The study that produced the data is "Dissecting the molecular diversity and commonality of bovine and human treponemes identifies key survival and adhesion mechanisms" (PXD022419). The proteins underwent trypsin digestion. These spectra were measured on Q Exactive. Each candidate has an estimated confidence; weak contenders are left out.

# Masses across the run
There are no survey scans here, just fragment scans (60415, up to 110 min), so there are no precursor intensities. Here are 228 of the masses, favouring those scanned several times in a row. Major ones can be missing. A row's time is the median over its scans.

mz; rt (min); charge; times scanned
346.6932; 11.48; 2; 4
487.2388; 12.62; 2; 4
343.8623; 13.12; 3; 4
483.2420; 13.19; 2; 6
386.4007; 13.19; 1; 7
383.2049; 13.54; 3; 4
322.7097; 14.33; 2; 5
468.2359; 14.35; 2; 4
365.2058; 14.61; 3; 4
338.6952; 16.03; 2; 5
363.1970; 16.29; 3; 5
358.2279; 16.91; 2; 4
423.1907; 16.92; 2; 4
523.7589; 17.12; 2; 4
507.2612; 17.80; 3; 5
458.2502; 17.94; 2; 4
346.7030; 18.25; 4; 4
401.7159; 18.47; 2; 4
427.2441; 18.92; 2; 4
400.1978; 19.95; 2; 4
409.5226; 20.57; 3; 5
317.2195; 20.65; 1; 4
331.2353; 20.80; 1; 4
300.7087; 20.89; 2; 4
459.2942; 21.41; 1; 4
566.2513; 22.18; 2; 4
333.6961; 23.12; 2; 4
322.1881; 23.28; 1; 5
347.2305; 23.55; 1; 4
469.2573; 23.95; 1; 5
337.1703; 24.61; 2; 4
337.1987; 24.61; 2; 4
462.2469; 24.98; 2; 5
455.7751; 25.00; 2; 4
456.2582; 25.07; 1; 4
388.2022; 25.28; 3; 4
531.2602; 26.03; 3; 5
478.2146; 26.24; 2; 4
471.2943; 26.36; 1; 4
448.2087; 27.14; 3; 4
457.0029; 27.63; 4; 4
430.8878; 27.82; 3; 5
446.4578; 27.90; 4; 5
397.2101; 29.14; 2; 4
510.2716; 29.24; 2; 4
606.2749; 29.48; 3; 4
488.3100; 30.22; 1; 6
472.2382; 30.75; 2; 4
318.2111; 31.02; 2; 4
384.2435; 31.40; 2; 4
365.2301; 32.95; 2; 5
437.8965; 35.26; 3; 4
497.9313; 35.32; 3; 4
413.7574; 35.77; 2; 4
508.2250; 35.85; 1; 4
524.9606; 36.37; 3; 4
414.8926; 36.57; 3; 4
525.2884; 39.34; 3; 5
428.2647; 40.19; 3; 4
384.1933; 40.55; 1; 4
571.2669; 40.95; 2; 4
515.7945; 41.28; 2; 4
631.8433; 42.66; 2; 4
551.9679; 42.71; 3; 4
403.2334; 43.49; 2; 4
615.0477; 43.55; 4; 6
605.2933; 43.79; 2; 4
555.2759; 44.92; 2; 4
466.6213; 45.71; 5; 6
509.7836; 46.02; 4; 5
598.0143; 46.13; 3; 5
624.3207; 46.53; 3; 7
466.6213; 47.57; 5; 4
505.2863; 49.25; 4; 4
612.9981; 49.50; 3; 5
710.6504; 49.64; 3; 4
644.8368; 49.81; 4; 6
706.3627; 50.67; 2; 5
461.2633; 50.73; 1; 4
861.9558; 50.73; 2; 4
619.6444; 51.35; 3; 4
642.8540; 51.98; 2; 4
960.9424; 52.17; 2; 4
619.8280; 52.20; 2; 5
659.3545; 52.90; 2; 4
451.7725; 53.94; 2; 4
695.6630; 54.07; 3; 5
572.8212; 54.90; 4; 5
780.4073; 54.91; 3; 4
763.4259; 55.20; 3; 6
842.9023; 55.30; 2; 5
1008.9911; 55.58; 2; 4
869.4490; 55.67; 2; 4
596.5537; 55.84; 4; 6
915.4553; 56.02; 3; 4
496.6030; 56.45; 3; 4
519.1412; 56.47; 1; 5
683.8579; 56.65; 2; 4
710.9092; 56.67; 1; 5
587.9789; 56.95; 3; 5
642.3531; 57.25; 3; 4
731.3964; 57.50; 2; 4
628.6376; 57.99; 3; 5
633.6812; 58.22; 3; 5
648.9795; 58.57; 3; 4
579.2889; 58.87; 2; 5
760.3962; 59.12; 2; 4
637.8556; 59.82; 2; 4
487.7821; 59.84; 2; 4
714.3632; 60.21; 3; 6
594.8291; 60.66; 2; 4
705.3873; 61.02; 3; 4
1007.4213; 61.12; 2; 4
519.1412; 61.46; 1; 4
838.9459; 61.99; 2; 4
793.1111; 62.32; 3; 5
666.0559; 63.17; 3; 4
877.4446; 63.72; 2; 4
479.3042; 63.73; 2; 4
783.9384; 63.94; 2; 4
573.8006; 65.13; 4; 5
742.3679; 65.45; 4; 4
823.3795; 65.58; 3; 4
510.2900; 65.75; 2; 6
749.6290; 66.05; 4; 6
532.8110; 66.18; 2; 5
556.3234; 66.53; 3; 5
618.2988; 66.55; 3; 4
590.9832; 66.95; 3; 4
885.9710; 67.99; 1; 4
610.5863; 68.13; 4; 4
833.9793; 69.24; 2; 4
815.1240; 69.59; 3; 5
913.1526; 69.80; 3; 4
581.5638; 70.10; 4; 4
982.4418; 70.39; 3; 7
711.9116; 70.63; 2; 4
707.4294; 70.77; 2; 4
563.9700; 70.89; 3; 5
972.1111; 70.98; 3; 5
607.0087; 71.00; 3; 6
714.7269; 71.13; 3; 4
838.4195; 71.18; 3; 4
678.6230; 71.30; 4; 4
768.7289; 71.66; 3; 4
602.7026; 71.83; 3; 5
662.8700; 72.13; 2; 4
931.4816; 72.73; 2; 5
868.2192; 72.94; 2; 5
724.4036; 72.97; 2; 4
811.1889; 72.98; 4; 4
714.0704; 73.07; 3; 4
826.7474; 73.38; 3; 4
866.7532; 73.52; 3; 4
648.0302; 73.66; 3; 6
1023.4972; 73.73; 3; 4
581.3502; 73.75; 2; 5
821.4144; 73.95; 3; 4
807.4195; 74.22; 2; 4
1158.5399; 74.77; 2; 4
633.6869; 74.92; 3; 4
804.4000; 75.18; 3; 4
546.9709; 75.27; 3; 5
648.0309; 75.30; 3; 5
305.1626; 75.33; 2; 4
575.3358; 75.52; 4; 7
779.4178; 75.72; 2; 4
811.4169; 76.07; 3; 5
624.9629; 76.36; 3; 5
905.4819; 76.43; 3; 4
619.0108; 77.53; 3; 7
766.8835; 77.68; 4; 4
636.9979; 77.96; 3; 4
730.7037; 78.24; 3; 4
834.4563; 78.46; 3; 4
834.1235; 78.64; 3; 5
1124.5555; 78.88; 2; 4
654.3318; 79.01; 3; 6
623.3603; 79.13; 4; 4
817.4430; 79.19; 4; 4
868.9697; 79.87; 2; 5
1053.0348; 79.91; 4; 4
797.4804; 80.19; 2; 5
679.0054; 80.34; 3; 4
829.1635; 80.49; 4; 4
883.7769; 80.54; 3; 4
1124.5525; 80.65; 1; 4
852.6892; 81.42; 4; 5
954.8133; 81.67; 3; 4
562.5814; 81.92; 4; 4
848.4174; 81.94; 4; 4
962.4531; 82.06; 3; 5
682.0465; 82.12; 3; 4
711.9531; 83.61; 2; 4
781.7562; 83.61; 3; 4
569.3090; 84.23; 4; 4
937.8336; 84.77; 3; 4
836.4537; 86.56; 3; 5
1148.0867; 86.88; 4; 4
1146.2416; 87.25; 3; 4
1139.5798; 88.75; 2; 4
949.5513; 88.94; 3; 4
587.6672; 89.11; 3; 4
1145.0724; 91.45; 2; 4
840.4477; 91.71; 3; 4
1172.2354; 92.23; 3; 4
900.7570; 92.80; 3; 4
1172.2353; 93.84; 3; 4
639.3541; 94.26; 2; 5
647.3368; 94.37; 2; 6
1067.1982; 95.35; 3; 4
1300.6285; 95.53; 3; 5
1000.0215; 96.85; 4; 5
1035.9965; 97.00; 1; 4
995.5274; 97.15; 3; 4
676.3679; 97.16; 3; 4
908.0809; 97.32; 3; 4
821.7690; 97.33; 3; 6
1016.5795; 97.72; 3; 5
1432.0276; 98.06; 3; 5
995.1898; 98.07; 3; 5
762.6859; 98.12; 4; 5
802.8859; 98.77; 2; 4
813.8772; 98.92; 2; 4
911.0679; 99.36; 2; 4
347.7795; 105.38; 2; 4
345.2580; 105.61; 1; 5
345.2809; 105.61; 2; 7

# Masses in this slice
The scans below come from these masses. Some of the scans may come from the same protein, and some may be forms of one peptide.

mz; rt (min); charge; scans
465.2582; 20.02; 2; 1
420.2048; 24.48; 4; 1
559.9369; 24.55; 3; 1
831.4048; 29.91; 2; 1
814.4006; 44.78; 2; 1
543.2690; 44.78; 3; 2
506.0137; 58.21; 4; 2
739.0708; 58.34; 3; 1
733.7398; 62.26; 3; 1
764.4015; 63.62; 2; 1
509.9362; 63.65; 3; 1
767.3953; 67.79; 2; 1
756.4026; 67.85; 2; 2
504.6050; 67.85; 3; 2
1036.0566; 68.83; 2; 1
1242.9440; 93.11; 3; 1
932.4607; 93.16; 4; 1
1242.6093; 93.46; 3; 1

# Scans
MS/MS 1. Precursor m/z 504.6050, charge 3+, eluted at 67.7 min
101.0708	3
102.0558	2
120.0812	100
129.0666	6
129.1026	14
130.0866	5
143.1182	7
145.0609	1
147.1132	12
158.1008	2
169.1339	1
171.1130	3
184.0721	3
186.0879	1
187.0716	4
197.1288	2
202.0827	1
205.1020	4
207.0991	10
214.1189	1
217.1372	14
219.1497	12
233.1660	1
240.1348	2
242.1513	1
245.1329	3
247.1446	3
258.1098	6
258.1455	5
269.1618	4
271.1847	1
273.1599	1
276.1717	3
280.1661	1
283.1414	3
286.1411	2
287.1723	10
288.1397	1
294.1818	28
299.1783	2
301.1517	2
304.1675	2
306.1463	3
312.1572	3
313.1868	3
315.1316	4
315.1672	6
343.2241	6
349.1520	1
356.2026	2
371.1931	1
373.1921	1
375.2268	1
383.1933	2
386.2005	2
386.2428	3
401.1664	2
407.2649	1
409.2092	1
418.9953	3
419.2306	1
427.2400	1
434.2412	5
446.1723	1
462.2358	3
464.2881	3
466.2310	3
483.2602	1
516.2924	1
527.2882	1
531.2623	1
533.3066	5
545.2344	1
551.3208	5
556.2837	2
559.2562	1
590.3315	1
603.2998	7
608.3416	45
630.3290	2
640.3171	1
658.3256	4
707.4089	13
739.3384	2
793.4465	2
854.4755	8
Fragment assignments:
GA-CO internal: 101.0708
imm(E): 102.0558
imm(F): 120.0812
GA internal: 129.0666
y1-H2O: 129.1026
y1-NH3: 130.0866
LG-CO internal: 143.1182
GS internal: 145.0609
y1: 147.1132
LG internal: 171.1130
GSG-H2O internal: 184.0721
EG internal: 187.0716
GSG internal: 202.0827
a2: 217.1372
VF-CO internal: 219.1497
SGI-H2O internal: 240.1348
LGA internal: 242.1513
b2: 245.1329
VF internal: 247.1446
GAE internal: 258.1098
SGI internal: 258.1455
y2-H2O: 276.1717
EGV internal: 286.1411
y2: 294.1818
VGSG internal: 301.1517
GVF internal: 304.1675
GAEG internal: 315.1316
GSGI internal: 315.1672
LGAE internal: 371.1931
b4: 373.1921
y3: 407.2649
y8-NH3²⁺: 419.2306
y4: 464.2881
a6: 531.2623
y5-H2O: 533.3066
y5: 551.3208
b6: 559.2562
y6-H2O: 590.3315
y6: 608.3416
a7: 630.3290
b7-H2O: 640.3171
b7: 658.3256
y7: 707.4089
y8: 854.4755
Candidate: MLGAEGVFVGSGIFK
Chance of being right: 0.99
Not ruled out: none
Protein: Pyridoxal 5'-phosphate synthase subunit PdxS (pdxS, A0A0B7GZH6, Treponema phagedenis)

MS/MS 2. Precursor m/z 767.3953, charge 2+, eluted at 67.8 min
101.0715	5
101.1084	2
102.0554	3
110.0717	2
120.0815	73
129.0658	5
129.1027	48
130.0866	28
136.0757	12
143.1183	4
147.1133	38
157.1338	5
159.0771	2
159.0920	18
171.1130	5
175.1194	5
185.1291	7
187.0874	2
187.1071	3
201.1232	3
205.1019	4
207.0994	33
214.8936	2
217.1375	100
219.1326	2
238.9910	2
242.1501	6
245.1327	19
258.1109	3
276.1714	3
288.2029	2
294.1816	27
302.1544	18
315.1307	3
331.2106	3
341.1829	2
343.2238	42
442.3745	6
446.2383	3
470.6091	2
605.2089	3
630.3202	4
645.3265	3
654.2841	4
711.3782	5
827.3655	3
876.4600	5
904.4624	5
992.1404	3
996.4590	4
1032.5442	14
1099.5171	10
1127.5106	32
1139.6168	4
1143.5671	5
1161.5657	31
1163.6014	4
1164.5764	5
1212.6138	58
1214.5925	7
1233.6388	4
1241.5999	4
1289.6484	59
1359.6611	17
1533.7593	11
Fragment assignments: nothing assigned
Candidate: no peptide assigned

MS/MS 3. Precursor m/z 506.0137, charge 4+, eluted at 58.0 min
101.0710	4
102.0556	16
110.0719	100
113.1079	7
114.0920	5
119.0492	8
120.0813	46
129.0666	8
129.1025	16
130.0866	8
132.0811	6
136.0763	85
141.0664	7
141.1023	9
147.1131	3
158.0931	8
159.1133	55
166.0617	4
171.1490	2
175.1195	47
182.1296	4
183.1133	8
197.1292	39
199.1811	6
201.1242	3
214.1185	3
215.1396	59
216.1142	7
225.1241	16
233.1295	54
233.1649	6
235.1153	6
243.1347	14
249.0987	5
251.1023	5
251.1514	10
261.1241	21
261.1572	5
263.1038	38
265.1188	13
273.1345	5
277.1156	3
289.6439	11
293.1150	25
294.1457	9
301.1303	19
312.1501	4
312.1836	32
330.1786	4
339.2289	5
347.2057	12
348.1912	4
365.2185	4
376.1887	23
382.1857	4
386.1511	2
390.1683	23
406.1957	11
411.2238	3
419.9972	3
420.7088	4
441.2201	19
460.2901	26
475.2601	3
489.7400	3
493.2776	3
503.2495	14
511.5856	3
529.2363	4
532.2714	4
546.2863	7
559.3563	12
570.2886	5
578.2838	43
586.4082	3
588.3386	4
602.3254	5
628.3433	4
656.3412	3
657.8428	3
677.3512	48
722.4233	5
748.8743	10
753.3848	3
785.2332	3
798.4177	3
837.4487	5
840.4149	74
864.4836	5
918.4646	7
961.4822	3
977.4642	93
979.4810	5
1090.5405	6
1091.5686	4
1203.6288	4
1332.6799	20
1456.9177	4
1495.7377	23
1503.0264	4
Fragment assignments:
a1: 102.0556
imm(H): 110.0719
imm(Y): 136.0763
y1-NH3: 158.0931
y1: 175.1195
LS-H2O internal: 183.1133
VP internal: 197.1292
LS internal: 201.1242
a2: 215.1396
b2-H2O: 225.1241
PY-CO internal: 233.1295
b2: 243.1347
LH internal: 251.1514
PY internal: 261.1241
YE-CO internal: 265.1188
HY-CO internal: 273.1345
y4²⁺: 289.6439
YE internal: 293.1150
HY internal: 301.1303
b3-H2O: 312.1501
y2: 312.1836
y5-H2O²⁺: 330.1786
PYE internal: 390.1683
YEL internal: 406.1957
b4-H2O: 411.2238
y6²⁺: 420.7088
y3: 441.2201
ELLH internal: 493.2776
PYEL internal: 503.2495
y4: 578.2838
y9²⁺: 602.3254
y10-H2O²⁺: 657.8428
y5: 677.3512
y6: 840.4149
y7: 977.4642
y8: 1090.5405
y9: 1203.6288
y10: 1332.6799
y11: 1495.7377
Candidate: ELSVPYELLHYVHEHR
Chance of being right: 0.99
Not ruled out: none
Protein: Pyridoxal 5'-phosphate synthase subunit PdxS (pdxS, A0A0B7GZH6, Treponema phagedenis)

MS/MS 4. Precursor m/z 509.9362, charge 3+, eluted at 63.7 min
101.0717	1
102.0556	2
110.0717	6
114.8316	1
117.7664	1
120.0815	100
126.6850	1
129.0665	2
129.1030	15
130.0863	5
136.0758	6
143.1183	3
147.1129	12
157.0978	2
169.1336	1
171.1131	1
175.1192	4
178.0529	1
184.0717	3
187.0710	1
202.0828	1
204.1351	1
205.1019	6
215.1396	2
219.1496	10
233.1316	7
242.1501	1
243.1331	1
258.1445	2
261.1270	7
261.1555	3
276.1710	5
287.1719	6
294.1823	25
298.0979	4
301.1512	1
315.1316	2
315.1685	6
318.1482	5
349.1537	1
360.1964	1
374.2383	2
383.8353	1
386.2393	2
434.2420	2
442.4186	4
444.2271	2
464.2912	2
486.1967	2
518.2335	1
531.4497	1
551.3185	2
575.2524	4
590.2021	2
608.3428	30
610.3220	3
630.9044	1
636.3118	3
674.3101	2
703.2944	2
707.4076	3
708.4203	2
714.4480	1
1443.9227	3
Relative to scan 1, the neutral mass is about 15.99 Da heavier. The peaks in common include scan 1's y1, y2, y4, y5, y6 and y7. Shifted by that mass: scan 1's b2 to 261.1270, b6 to 575.2524, b7 to 674.3101.
Fragment assignments:
GA-CO internal: 101.0717
imm(E): 102.0556
imm(F): 120.0815
GA internal: 129.0665
y1-H2O: 129.1030
y1-NH3: 130.0863
LG-CO internal: 143.1183
y1: 147.1129
GV internal: 157.0978
LG internal: 171.1131
GSG-H2O internal: 184.0717
EG internal: 187.0710
GSG internal: 202.0828
y3²⁺: 204.1351
a2: 233.1316
LGA internal: 242.1501
SGI internal: 258.1445
b2: 261.1270
y2-H2O: 276.1710
y2: 294.1823
VGSG internal: 301.1512
GAEG internal: 315.1316
GSGI internal: 315.1685
b3: 318.1482
y4: 464.2912
b5: 518.2335
y5: 551.3185
b6: 575.2524
y6: 608.3428
b7-CH4SO: 610.3220
b7: 674.3101
y7: 707.4076
Candidate: M(+15.99)LGAEGVFVGSGIFK
Chance of being right: 0.99
Not ruled out: none
Protein: Pyridoxal 5'-phosphate synthase subunit PdxS (pdxS, A0A0B7GZH6, Treponema phagedenis)

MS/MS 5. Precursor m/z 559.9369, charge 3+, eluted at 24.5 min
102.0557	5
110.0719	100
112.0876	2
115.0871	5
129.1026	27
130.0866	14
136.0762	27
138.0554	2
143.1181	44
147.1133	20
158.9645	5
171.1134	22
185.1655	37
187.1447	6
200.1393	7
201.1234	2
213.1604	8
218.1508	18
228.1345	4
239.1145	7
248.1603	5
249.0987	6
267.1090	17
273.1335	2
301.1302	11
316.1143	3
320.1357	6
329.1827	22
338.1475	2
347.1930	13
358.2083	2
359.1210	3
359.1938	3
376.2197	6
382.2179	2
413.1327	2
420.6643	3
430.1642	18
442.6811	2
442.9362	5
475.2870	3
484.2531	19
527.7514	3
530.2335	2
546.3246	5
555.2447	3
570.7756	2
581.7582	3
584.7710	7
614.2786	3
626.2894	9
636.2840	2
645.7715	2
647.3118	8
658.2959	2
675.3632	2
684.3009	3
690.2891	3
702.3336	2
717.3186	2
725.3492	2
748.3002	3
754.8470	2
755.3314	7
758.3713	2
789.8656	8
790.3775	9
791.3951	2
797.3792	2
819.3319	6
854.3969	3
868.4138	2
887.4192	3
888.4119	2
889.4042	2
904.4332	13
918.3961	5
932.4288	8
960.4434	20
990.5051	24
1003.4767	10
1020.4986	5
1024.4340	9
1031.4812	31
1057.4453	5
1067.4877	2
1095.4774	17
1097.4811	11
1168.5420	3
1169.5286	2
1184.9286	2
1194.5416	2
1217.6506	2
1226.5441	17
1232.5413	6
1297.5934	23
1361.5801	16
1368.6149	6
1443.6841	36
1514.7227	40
Fragment assignments:
imm(E): 102.0557
imm(H): 110.0719
imm(R-NH3): 112.0876
y1-H2O: 129.1026
y1-NH3: 130.0866
imm(Y): 136.0762
a2: 143.1181
y1: 147.1133
b2: 171.1134
y2-H2O: 200.1393
y2-NH3: 201.1234
y2: 218.1508
HEA-H2O internal: 320.1357
y3-H2O: 329.1827
HEA internal: 338.1475
y3: 347.1930
y4: 484.2531
y5: 647.3118
y13²⁺: 789.8656
b8-CH4SO: 854.3969
b8: 918.3961
b9: 1031.4812
b10: 1194.5416
y12-CH4SO: 1443.6841
y13-CH4SO: 1514.7227
Candidate: VAAM(+15.99)REDELYHEAK
Chance of being right: 0.99
Not ruled out: none
Protein: Pyridoxal 5'-phosphate synthase subunit PdxS (pdxS, A0A0B7GZH6, Treponema phagedenis)
Further peaks fit a co-eluting peptide: VLNDEAVQTK, 2+, precursor 558.80. Ions: b2 213.1604, y2 248.1603, y3 376.2197, y4 475.2870, y5 546.3246, y6 675.3632, y8 904.4332

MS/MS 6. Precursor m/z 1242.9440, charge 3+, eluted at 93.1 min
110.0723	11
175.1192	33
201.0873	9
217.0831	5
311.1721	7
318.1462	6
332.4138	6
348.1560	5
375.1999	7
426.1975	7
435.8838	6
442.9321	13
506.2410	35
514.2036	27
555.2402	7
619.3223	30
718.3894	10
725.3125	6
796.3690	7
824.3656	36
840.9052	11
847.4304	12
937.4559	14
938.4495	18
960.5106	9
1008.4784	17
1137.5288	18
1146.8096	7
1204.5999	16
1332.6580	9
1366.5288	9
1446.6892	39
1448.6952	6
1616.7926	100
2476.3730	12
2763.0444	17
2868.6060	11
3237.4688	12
Fragment assignments:
imm(H): 110.0723
y1: 175.1192
AE internal: 201.0873
SE internal: 217.0831
PNV internal: 311.1721
y3: 375.1999
DPNV internal: 426.1975
y4: 506.2410
y5: 619.3223
y6: 718.3894
b15²⁺: 840.9052
y7: 847.4304
b8: 938.4495
y8: 960.5106
y11: 1332.6580
y12: 1446.6892
y14: 1616.7926
Candidate: HFDDPNVLAEVSENLGAAMVGINENEIEVIMAER selected as M+1
Chance of being right: 0.90
Not ruled out: none
Protein: Pyridoxal 5'-phosphate synthase subunit PdxS (pdxS, A0A0B7GZH6, Treponema phagedenis)

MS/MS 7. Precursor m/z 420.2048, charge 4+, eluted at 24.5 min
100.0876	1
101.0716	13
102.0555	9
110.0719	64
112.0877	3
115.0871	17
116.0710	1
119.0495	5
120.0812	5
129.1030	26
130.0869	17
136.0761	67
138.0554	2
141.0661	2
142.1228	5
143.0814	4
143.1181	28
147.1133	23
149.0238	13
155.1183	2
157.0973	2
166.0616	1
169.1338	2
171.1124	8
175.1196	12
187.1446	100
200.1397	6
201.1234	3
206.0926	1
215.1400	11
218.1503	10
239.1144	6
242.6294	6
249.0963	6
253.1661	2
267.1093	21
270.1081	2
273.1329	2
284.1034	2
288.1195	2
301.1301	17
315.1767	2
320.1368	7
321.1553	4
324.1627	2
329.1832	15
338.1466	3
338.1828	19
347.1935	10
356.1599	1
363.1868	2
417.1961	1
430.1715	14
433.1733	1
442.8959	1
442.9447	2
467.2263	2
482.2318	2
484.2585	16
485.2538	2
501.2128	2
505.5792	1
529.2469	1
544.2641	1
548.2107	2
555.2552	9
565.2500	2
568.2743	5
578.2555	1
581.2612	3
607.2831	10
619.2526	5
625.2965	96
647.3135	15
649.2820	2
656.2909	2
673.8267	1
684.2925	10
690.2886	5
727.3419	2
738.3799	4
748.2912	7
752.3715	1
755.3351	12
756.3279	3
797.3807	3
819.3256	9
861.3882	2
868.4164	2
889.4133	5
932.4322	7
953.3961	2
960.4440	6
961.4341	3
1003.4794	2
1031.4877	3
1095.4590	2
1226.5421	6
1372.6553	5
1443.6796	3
The same neutral mass as scan 5, in a different charge state and at about the same time. The peaks in common include that scan's b2, b9, y1, y2, y3, y4 and y5.
Fragment assignments:
imm(E): 102.0555
imm(H): 110.0719
imm(R-NH3): 112.0877
y1-H2O: 129.1030
y1-NH3: 130.0869
imm(Y): 136.0761
a2: 143.1181
y1: 147.1133
b2: 171.1124
y2-H2O: 200.1397
y2-NH3: 201.1234
y2: 218.1503
y4²⁺: 242.6294
HEA-H2O internal: 320.1368
y5²⁺: 324.1627
y3-H2O: 329.1832
HEA internal: 338.1466
y3: 347.1935
YHE internal: 430.1715
y4-NH3: 467.2263
y4: 484.2585
YHEA internal: 501.2128
M(+15.99)RED internal: 548.2107
y5: 647.3135
b9: 1031.4877
y11-CH4SO: 1372.6553
Candidate: VAAM(+15.99)REDELYHEAK
Chance of being right: 0.90
Not ruled out: none
Protein: Pyridoxal 5'-phosphate synthase subunit PdxS (pdxS, A0A0B7GZH6, Treponema phagedenis)

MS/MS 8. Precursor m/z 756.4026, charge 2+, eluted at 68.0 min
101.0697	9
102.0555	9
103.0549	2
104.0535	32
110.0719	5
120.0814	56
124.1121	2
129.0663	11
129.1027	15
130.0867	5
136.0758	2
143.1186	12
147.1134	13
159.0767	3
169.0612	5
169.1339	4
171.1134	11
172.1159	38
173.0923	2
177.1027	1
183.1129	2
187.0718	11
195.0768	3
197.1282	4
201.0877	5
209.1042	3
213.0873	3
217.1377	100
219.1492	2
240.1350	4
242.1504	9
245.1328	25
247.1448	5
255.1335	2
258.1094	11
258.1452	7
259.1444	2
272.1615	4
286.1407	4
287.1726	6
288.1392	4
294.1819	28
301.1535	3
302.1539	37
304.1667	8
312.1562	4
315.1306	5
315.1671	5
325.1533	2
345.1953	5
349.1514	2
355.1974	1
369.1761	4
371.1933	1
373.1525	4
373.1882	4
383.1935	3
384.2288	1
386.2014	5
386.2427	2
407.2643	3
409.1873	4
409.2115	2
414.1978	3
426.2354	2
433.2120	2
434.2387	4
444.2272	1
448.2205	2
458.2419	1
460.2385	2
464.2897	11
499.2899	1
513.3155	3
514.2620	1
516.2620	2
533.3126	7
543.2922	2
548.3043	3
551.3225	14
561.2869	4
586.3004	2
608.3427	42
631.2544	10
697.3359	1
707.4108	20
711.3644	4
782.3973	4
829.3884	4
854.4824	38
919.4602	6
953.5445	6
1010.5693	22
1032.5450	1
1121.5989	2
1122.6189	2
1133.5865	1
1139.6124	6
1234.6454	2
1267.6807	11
The same neutral mass as scan 1, at another charge and at about the same time. Recurring here: that scan's y1, y2, y3, y4, y5, y6, y7 and y8.
Fragment assignments:
GA-CO internal: 101.0697
imm(E): 102.0555
imm(M): 104.0535
imm(F): 120.0814
GA internal: 129.0663
y1-H2O: 129.1027
y1-NH3: 130.0867
LG-CO internal: 143.1186
y1: 147.1134
LG internal: 171.1134
AE-CO internal: 173.0923
AE internal: 201.0877
a2: 217.1377
VF-CO internal: 219.1492
SGI-H2O internal: 240.1350
LGA internal: 242.1504
b2: 245.1328
VF internal: 247.1448
GAE internal: 258.1094
SGI internal: 258.1452
EGV internal: 286.1407
y2: 294.1819
VGSG internal: 301.1535
b3: 302.1539
GVF internal: 304.1667
GAEG internal: 315.1306
GSGI internal: 315.1671
a4: 345.1953
LGAE internal: 371.1933
b4: 373.1882
y3: 407.2643
EGVF internal: 433.2120
y4: 464.2897
y5-H2O: 533.3126
y5: 551.3225
y6: 608.3427
y7: 707.4108
y8: 854.4824
y9: 953.5445
y10: 1010.5693
y11-H2O: 1121.5989
y11: 1139.6124
y13: 1267.6807
Candidate: MLGAEGVFVGSGIFK
Chance of being right: 0.99
Not ruled out: none
Protein: Pyridoxal 5'-phosphate synthase subunit PdxS (pdxS, A0A0B7GZH6, Treponema phagedenis)
Further peaks fit a co-eluting peptide: EGFGIETGLMTTIHAYTATQK, 3+, precursor 757.05. Ions: b2 187.0718, y5 548.3043, y6 711.3644, y8 919.4602, y9 1032.5450, y11 1234.6454

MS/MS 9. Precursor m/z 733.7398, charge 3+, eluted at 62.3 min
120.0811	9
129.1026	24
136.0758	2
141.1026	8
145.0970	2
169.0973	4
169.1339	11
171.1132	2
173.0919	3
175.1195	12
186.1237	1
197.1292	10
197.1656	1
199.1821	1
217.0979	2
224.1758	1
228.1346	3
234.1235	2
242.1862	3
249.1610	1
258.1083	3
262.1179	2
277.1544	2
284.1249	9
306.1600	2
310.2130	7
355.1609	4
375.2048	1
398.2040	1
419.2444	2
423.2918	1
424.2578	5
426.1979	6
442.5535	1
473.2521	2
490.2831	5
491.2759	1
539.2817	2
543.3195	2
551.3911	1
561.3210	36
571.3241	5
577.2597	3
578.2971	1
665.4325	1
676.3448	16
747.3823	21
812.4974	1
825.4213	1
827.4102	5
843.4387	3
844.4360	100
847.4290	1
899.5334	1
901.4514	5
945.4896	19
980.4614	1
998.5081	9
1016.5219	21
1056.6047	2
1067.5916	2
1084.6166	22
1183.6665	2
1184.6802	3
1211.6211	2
Fragment assignments:
imm(F): 120.0811
PA-CO internal: 141.1026
AT-CO internal: 145.0970
PA internal: 169.0973
PV-CO internal: 169.1339
VA internal: 171.1132
AT internal: 173.0919
y1: 175.1195
PV internal: 197.1292
b2-H2O: 224.1758
LN internal: 228.1346
NF-CO internal: 234.1235
b2: 242.1862
ADA internal: 258.1083
NF internal: 262.1179
PAD internal: 284.1249
y2: 306.1600
LPV internal: 310.2130
PADA internal: 355.1609
LNF internal: 375.2048
y3: 419.2444
PVLN internal: 424.2578
PADAA internal: 426.1979
y9²⁺: 473.2521
y4: 490.2831
PADAAL internal: 539.2817
b5: 551.3911
y5: 561.3210
PVLNF internal: 571.3241
y12-NH3²⁺: 578.2971
b6: 665.4325
y6: 676.3448
y7: 747.3823
b7: 812.4974
y8-NH3: 827.4102
y8: 844.4360
b8: 899.5334
y9: 945.4896
y10-H2O: 998.5081
y10: 1016.5219
b11-NH3: 1067.5916
b11: 1084.6166
y13-H2O: 1211.6211
Candidate: KLPVLNFSAGGVATPADAALMR
Chance of being right: 0.99
Not ruled out: none
Protein: Pyridoxal 5'-phosphate synthase subunit PdxS (pdxS, A0A0B7GZH6, Treponema phagedenis)

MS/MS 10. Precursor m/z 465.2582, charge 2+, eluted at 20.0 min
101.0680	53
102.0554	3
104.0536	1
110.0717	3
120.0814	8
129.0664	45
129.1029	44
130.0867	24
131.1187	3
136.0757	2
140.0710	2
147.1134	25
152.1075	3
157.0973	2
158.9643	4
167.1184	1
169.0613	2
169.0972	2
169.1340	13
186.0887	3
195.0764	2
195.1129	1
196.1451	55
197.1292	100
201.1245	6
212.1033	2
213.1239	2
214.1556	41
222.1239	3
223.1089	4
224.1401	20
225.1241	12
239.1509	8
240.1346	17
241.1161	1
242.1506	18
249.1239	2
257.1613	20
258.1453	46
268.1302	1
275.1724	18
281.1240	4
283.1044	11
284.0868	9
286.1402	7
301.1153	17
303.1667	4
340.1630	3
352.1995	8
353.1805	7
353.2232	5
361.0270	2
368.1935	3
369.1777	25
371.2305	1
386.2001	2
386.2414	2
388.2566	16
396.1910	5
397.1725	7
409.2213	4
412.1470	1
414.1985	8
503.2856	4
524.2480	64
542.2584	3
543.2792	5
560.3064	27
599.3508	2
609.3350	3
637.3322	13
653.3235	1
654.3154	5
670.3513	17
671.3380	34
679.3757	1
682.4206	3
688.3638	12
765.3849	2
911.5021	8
Fragment assignments:
y1-H2O: 129.1029
y1-NH3: 130.0867
y1: 147.1134
QG internal: 186.0887
a2: 214.1556
b2-H2O: 224.1401
b2-NH3: 225.1241
b2: 242.1506
y2-H2O: 257.1613
y2-NH3: 258.1453
y2: 275.1724
GDI internal: 286.1402
QGD internal: 301.1153
b3-H2O: 352.1995
b3-NH3: 353.1805
y3-NH3: 371.2305
y3: 388.2566
b4-H2O: 409.2213
IQGD internal: 414.1985
y4: 503.2856
b5-H2O: 524.2480
b5: 542.2584
y5-NH3: 543.2792
y5: 560.3064
b6-H2O: 637.3322
y6-H2O: 670.3513
y6-NH3: 671.3380
y6: 688.3638
b7-H2O: 765.3849
Candidate: QIQGDIQK
Chance of being right: 0.99
Not ruled out: none
Protein: Pyridoxal 5'-phosphate synthase subunit PdxS (pdxS, A0A0B7GZH6, Treponema phagedenis)

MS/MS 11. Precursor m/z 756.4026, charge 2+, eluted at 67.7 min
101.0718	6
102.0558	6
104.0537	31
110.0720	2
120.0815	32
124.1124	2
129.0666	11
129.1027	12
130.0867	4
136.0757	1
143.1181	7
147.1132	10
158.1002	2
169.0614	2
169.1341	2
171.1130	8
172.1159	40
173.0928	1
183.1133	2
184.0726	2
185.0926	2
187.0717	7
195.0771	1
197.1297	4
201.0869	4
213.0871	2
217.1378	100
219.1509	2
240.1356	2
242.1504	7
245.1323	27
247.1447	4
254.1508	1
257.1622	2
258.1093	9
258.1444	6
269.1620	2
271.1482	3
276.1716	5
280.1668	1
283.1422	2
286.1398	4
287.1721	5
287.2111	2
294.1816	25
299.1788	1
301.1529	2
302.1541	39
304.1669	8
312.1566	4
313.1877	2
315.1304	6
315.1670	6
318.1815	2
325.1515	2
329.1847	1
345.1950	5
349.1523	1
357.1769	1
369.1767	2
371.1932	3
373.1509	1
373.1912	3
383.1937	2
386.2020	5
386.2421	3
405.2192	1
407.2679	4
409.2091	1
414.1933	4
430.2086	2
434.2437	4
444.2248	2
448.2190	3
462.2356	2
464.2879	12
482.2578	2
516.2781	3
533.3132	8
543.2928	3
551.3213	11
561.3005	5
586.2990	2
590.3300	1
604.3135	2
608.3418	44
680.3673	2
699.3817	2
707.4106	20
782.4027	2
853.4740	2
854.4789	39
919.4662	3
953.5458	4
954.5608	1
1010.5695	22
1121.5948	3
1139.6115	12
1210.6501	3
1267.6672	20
Same precursor as scan 8 and at about the same time. Recurring here: that scan's y5, y6, y7, y8, y9, y10, y11 and y13.
Fragment assignments:
GA-CO internal: 101.0718
imm(E): 102.0558
imm(M): 104.0537
imm(F): 120.0815
GA internal: 129.0666
y1-H2O: 129.1027
y1-NH3: 130.0867
LG-CO internal: 143.1181
y1: 147.1132
EG-H2O internal: 169.0614
LG internal: 171.1130
AE-CO internal: 173.0928
EG internal: 187.0717
AE internal: 201.0869
a2: 217.1378
VF-CO internal: 219.1509
SGI-H2O internal: 240.1356
LGA internal: 242.1504
b2: 245.1323
VF internal: 247.1447
GAE internal: 258.1093
SGI internal: 258.1444
y2-H2O: 276.1716
EGV internal: 286.1398
y2: 294.1816
VGSG internal: 301.1529
b3: 302.1541
GVF internal: 304.1669
GAEG internal: 315.1304
GSGI internal: 315.1670
GIF internal: 318.1815
a4: 345.1950
AEGV internal: 357.1769
LGAE internal: 371.1932
b4: 373.1912
y3: 407.2679
y4: 464.2879
y5-H2O: 533.3132
y5: 551.3213
y11-H2O²⁺: 561.3005
y6-H2O: 590.3300
y6: 608.3418
y7: 707.4106
y8: 854.4789
y9: 953.5458
y10: 1010.5695
y11-H2O: 1121.5948
y11: 1139.6115
y12: 1210.6501
y13: 1267.6672
Candidate: MLGAEGVFVGSGIFK
Chance of being right: 0.99
Not ruled out: none
Protein: Pyridoxal 5'-phosphate synthase subunit PdxS (pdxS, A0A0B7GZH6, Treponema phagedenis)

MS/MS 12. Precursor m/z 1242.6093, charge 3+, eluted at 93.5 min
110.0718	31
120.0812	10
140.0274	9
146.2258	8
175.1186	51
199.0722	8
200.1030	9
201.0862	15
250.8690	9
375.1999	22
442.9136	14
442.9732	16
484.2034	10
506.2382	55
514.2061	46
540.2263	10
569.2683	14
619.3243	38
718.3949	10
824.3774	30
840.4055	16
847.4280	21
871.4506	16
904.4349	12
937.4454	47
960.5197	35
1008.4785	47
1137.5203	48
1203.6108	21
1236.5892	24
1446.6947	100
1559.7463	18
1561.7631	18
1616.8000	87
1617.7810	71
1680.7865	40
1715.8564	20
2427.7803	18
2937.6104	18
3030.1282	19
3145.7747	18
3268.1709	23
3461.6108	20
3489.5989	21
Fragment assignments:
imm(H): 110.0718
imm(F): 120.0812
y1: 175.1186
GAA internal: 200.1030
AE internal: 201.0862
y3: 375.1999
y4: 506.2382
y5: 619.3243
y6: 718.3949
y7: 847.4280
y8: 960.5197
y10: 1203.6108
precursor-H2O³⁺: 1236.5892
y12: 1446.6947
y13: 1559.7463
y14: 1616.8000
b15: 1680.7865
y15: 1715.8564
Candidate: HFDDPNVLAEVSENLGAAMVGINENEIEVIMAER
Chance of being right: 0.90
Not ruled out: none
Protein: Pyridoxal 5'-phosphate synthase subunit PdxS (pdxS, A0A0B7GZH6, Treponema phagedenis)

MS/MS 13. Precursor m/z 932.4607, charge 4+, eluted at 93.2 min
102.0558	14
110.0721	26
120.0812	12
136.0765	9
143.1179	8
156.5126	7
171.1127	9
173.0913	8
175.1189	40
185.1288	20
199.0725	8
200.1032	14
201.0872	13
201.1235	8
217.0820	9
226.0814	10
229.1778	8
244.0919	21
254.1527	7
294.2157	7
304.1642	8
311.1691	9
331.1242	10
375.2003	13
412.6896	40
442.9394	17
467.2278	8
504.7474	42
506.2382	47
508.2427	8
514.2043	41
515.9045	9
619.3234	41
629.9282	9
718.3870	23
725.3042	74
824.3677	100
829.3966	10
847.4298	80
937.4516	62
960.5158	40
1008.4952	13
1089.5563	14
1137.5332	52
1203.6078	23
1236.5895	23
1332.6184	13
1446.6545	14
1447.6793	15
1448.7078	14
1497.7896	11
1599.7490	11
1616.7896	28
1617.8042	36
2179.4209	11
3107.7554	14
Fragment assignments:
imm(E): 102.0558
imm(H): 110.0721
imm(F): 120.0812
y1: 175.1189
GAA internal: 200.1032
y2: 304.1642
PNV internal: 311.1691
SEN internal: 331.1242
y3: 375.2003
y4: 506.2382
y5: 619.3234
y6: 718.3870
y7: 847.4298
y8: 960.5158
y9: 1089.5563
y10: 1203.6078
y23-NH3²⁺: 1236.5895
y14-NH3: 1599.7490
y14: 1616.7896
y14 M+1: 1617.8042
Candidate: HFDDPNVLAEVSENLGAAMVGINENEIEVIMAER selected as M+1
Chance of being right: 0.80
Not ruled out: none
Protein: Pyridoxal 5'-phosphate synthase subunit PdxS (pdxS, A0A0B7GZH6, Treponema phagedenis), if the peptide is right

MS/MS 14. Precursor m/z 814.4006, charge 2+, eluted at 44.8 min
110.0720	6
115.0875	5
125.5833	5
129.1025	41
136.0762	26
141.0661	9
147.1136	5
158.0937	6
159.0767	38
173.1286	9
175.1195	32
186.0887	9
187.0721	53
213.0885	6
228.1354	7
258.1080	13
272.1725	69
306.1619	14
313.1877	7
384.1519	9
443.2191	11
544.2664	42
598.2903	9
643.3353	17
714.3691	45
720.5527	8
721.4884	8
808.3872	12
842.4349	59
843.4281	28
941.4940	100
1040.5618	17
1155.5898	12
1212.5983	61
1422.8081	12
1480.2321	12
Fragment assignments:
imm(H): 110.0720
y1-NH3: 158.0937
a2: 159.0767
y1: 175.1195
b2: 187.0721
VQ internal: 228.1354
b3: 258.1080
y2: 306.1619
y3: 443.2191
y4: 544.2664
y11-NH3²⁺: 598.2903
y5: 643.3353
y6: 714.3691
y7: 842.4349
y8: 941.4940
y9: 1040.5618
y10: 1155.5898
y11: 1212.5983
Candidate: GEAGTGDVVQAVTHMR
Chance of being right: 0.99
Not ruled out: none
Protein: Pyridoxal 5'-phosphate synthase subunit PdxS (pdxS, A0A0B7GZH6, Treponema phagedenis)

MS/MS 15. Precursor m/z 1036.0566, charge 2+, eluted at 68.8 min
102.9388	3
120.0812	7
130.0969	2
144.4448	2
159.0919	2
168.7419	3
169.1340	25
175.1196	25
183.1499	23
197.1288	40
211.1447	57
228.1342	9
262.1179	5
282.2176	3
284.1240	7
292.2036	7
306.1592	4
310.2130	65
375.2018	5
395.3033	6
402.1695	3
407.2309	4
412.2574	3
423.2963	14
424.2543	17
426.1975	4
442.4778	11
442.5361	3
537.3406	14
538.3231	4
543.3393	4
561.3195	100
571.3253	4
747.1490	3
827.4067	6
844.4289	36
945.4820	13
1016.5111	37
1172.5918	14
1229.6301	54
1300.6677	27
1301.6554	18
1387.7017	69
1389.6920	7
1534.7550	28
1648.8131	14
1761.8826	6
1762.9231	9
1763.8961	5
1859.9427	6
Relative to scan 9, this peptide measures about 128.10 Da lighter. Shared peaks include scan 9's y1, y2, y5, y8, y9 and y10. Shifted by that mass: that scan's b5 to 423.2963 (b4 here), b6 to 537.3406 (b5 here).
Fragment assignments:
imm(F): 120.0812
PV-CO internal: 169.1340
y1: 175.1196
a2: 183.1499
PV internal: 197.1288
b2: 211.1447
LN internal: 228.1342
NF internal: 262.1179
a3: 282.2176
PAD internal: 284.1240
b3-H2O: 292.2036
y2: 306.1592
b3: 310.2130
LNF internal: 375.2018
a4: 395.3033
b4: 423.2963
PVLN internal: 424.2543
PADAA internal: 426.1975
b5: 537.3406
y5: 561.3195
PVLNF internal: 571.3253
y8-NH3: 827.4067
y8: 844.4289
y9: 945.4820
y10: 1016.5111
y12: 1172.5918
y13: 1229.6301
y14: 1300.6677
y15: 1387.7017
y16: 1534.7550
y17: 1648.8131
y18: 1761.8826
Candidate: LPVLNFSAGGVATPADAALMR
Chance of being right: 0.99
Not ruled out: none
Protein: Pyridoxal 5'-phosphate synthase subunit PdxS (pdxS, A0A0B7GZH6, Treponema phagedenis)

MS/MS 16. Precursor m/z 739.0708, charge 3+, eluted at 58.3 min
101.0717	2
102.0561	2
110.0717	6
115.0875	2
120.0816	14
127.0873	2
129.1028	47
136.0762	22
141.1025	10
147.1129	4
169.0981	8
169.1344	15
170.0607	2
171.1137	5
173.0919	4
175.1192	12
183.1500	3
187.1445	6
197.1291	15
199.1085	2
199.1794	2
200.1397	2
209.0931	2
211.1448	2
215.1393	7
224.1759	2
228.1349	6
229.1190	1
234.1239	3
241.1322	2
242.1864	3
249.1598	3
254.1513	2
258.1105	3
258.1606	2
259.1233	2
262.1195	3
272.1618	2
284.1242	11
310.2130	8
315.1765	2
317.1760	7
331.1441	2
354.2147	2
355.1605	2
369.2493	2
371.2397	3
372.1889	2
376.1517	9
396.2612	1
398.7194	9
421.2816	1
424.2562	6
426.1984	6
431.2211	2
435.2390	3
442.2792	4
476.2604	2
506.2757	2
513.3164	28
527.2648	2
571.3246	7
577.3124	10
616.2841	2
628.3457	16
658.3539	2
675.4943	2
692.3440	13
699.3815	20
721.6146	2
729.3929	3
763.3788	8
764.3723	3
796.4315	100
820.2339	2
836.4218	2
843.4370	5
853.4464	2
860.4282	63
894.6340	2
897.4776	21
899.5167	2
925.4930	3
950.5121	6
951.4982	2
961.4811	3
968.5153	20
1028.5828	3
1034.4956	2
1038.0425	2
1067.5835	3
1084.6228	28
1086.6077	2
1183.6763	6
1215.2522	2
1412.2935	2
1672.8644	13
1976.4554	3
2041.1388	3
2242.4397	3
Compared with scan 9, the neutral mass is about 15.99 Da heavier. Shared peaks include that scan's b2, b11 and y1. Moved by the same mass: scan 9's y3 to 435.2390, y4 to 506.2757, y5 to 577.3124, y6 to 692.3440, y7 to 763.3788.
Fragment assignments:
imm(F): 120.0816
y1: 175.1192
b4-NH3²⁺: 211.1448
b2-H2O: 224.1759
GVA internal: 228.1349
b2: 242.1864
VAT-H2O internal: 254.1513
ADA internal: 258.1105
VAT internal: 272.1618
PAD internal: 284.1242
LPV internal: 310.2130
PADA internal: 355.1605
y3-CH4SO: 371.2397
b4-NH3: 421.2816
PVLN internal: 424.2562
PADAA internal: 426.1984
y3: 435.2390
y4-CH4SO: 442.2792
y4: 506.2757
y5-CH4SO: 513.3164
PVLNF internal: 571.3246
y5: 577.3124
y6-CH4SO: 628.3457
PVLNFS internal: 658.3539
y6: 692.3440
y7-CH4SO: 699.3815
y7: 763.3788
y8-CH4SO: 796.4315
y8: 860.4282
y9-CH4SO: 897.4776
y9: 961.4811
y10-CH4SO: 968.5153
b11-NH3: 1067.5835
b11: 1084.6228
b12: 1183.6763
Candidate: KLPVLNFSAGGVATPADAALM(+15.99)R
Chance of being right: 0.99
Not ruled out: none
Protein: Pyridoxal 5'-phosphate synthase subunit PdxS (pdxS, A0A0B7GZH6, Treponema phagedenis)

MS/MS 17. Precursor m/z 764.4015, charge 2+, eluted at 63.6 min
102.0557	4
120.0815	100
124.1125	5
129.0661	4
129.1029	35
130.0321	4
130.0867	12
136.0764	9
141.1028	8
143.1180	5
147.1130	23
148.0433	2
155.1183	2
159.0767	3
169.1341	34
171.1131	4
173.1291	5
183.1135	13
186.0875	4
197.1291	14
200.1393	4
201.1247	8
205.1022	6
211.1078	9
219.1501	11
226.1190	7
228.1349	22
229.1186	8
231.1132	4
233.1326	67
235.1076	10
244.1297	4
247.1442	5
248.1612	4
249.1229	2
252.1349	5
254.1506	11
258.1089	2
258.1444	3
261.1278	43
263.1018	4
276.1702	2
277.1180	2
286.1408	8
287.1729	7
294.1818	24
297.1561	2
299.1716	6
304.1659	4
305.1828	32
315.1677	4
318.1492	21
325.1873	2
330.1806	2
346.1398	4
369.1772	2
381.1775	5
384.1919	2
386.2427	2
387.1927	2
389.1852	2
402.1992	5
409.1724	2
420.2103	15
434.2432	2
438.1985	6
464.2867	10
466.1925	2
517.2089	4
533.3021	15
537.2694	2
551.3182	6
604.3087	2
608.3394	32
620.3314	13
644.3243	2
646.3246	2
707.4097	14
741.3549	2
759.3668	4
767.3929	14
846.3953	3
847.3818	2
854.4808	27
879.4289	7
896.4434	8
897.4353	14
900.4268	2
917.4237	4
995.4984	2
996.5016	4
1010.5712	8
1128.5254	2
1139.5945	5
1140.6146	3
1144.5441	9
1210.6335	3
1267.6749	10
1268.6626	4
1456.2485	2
The same neutral mass as scan 4, in a different charge state and at about the same time. The peaks in common include that scan's b2, b3, y1, y2, y4, y5, y6 and y7.
Fragment assignments:
imm(E): 102.0557
imm(F): 120.0815
GA internal: 129.0661
y1-H2O: 129.1029
y1-NH3: 130.0867
LG-CO internal: 143.1180
y1: 147.1130
LG internal: 171.1131
b2-CH4SO: 197.1291
VF-CO internal: 219.1501
VGS-H2O internal: 226.1190
a2: 233.1326
VGS internal: 244.1297
VF internal: 247.1442
b3-CH4SO: 254.1506
GAE internal: 258.1089
SGI internal: 258.1444
b2: 261.1278
y2-H2O: 276.1702
EGV internal: 286.1408
y2: 294.1818
GVF internal: 304.1659
GSGI internal: 315.1677
b3: 318.1492
b4-CH4SO: 325.1873
b4: 389.1852
y4: 464.2867
y5-H2O: 533.3021
y5: 551.3182
y6: 608.3394
y7: 707.4097
y8: 854.4808
y10: 1010.5712
y11: 1139.5945
y12: 1210.6335
y13: 1267.6749
Candidate: M(+15.99)LGAEGVFVGSGIFK
Chance of being right: 0.99
Not ruled out: none
Protein: Pyridoxal 5'-phosphate synthase subunit PdxS (pdxS, A0A0B7GZH6, Treponema phagedenis)

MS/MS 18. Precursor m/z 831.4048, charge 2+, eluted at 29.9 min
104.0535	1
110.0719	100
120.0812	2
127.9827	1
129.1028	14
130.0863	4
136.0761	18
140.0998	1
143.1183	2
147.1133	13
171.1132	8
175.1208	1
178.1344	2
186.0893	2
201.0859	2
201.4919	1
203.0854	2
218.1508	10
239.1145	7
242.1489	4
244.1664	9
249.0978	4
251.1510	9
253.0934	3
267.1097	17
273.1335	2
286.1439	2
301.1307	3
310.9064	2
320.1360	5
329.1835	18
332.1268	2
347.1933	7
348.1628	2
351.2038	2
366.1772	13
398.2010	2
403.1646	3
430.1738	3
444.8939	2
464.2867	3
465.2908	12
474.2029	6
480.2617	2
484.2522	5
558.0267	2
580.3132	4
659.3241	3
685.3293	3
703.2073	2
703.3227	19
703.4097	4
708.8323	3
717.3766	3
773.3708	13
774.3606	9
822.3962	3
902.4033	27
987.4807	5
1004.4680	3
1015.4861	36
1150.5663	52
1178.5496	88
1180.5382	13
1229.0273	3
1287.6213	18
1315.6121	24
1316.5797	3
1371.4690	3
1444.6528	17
Compared with scan 5, the neutral mass is about 15.99 Da lighter. Shared peaks include that scan's b2, y1, y2, y3 and y4. Moved by the same mass: that scan's b8 to 902.4033, b9 to 1015.4861, b10 to 1178.5496.
Fragment assignments:
imm(M): 104.0535
imm(H): 110.0719
y1-H2O: 129.1028
y1-NH3: 130.0863
imm(Y): 136.0761
a2: 143.1183
y1: 147.1133
b2: 171.1132
EA internal: 201.0859
AM internal: 203.0854
y2: 218.1508
HE-CO internal: 239.1145
b3: 242.1489
HE-H2O internal: 249.0978
HE internal: 267.1097
YH-CO internal: 273.1335
YH internal: 301.1307
y3-H2O: 329.1835
y3: 347.1933
YHE internal: 430.1738
y4: 484.2522
b7: 773.3708
precursor-H2O²⁺: 822.3962
b8: 902.4033
y8: 1004.4680
b9: 1015.4861
b10: 1178.5496
a11: 1287.6213
b11: 1315.6121
b12: 1444.6528
Candidate: VAAMREDELYHEAK
Chance of being right: 0.99
Not ruled out: none
Protein: Pyridoxal 5'-phosphate synthase subunit PdxS (pdxS, A0A0B7GZH6, Treponema phagedenis)

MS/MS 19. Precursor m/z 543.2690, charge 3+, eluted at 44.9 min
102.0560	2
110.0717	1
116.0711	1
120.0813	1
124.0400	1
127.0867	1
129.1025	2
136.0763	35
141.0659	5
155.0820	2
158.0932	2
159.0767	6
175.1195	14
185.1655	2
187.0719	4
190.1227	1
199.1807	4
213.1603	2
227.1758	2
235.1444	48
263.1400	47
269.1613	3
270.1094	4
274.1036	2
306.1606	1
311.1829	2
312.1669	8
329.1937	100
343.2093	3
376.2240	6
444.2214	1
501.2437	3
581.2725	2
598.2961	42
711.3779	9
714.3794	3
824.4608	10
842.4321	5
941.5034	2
Same neutral mass as scan 14, in a different charge state and at about the same time. Recurring here: scan 14's b2, y1, y2, y6, y7 and y8.
Fragment assignments:
imm(E): 102.0560
imm(H): 110.0717
y1-NH3: 158.0932
a2: 159.0767
y1: 175.1195
b2: 187.0719
TGD internal: 274.1036
y2: 306.1606
y11-NH3²⁺: 598.2961
y6: 714.3794
y7: 842.4321
y8: 941.5034
Candidate: GEAGTGDVVQAVTHMR
Chance of being right: 0.90
Not ruled out: none
Protein: Pyridoxal 5'-phosphate synthase subunit PdxS (pdxS, A0A0B7GZH6, Treponema phagedenis)
Further peaks fit a co-eluting peptide: YVILPGDPGR, 2+, precursor 543.80. Ions: b2 263.1400, y3 329.1937, b3 376.2240, y4 444.2214, y5 501.2437, y7 711.3779, y8 824.4608

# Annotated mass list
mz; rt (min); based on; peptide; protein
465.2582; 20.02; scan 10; QIQGDIQK; pdxS
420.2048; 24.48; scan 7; VAAM(+15.99)REDELYHEAK; pdxS
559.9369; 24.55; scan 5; VAAM(+15.99)REDELYHEAK; pdxS
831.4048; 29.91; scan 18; VAAMREDELYHEAK; pdxS
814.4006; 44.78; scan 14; GEAGTGDVVQAVTHMR; pdxS
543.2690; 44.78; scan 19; GEAGTGDVVQAVTHMR; pdxS
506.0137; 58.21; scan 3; ELSVPYELLHYVHEHR; pdxS
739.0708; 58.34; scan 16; KLPVLNFSAGGVATPADAALM(+15.99)R; pdxS
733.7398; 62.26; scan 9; KLPVLNFSAGGVATPADAALMR; pdxS
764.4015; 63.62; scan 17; M(+15.99)LGAEGVFVGSGIFK; pdxS
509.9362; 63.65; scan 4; M(+15.99)LGAEGVFVGSGIFK; pdxS
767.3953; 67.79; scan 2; unlabelled; -
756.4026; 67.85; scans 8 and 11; MLGAEGVFVGSGIFK; pdxS
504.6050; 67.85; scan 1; MLGAEGVFVGSGIFK; pdxS
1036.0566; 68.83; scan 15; LPVLNFSAGGVATPADAALMR; pdxS
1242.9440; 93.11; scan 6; HFDDPNVLAEVSENLGAAMVGINENEIEVIMAER selected as M+1; pdxS
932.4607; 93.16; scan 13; HFDDPNVLAEVSENLGAAMVGINENEIEVIMAER selected as M+1 (uncertain); pdxS, if the peptide is right
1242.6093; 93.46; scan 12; HFDDPNVLAEVSENLGAAMVGINENEIEVIMAER; pdxS

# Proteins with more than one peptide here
- Scans 1, 3, 4, 5, 6, 7, 8, 9, 10, 11, 12, 14, 15, 16, 17, 18 and 19: 8 peptides of Pyridoxal 5'-phosphate synthase subunit PdxS (pdxS, A0A0B7GZH6, Treponema phagedenis). These scans cover residues 144-234 and 251-284 of its 286 residues. Scan 13 may belong here too.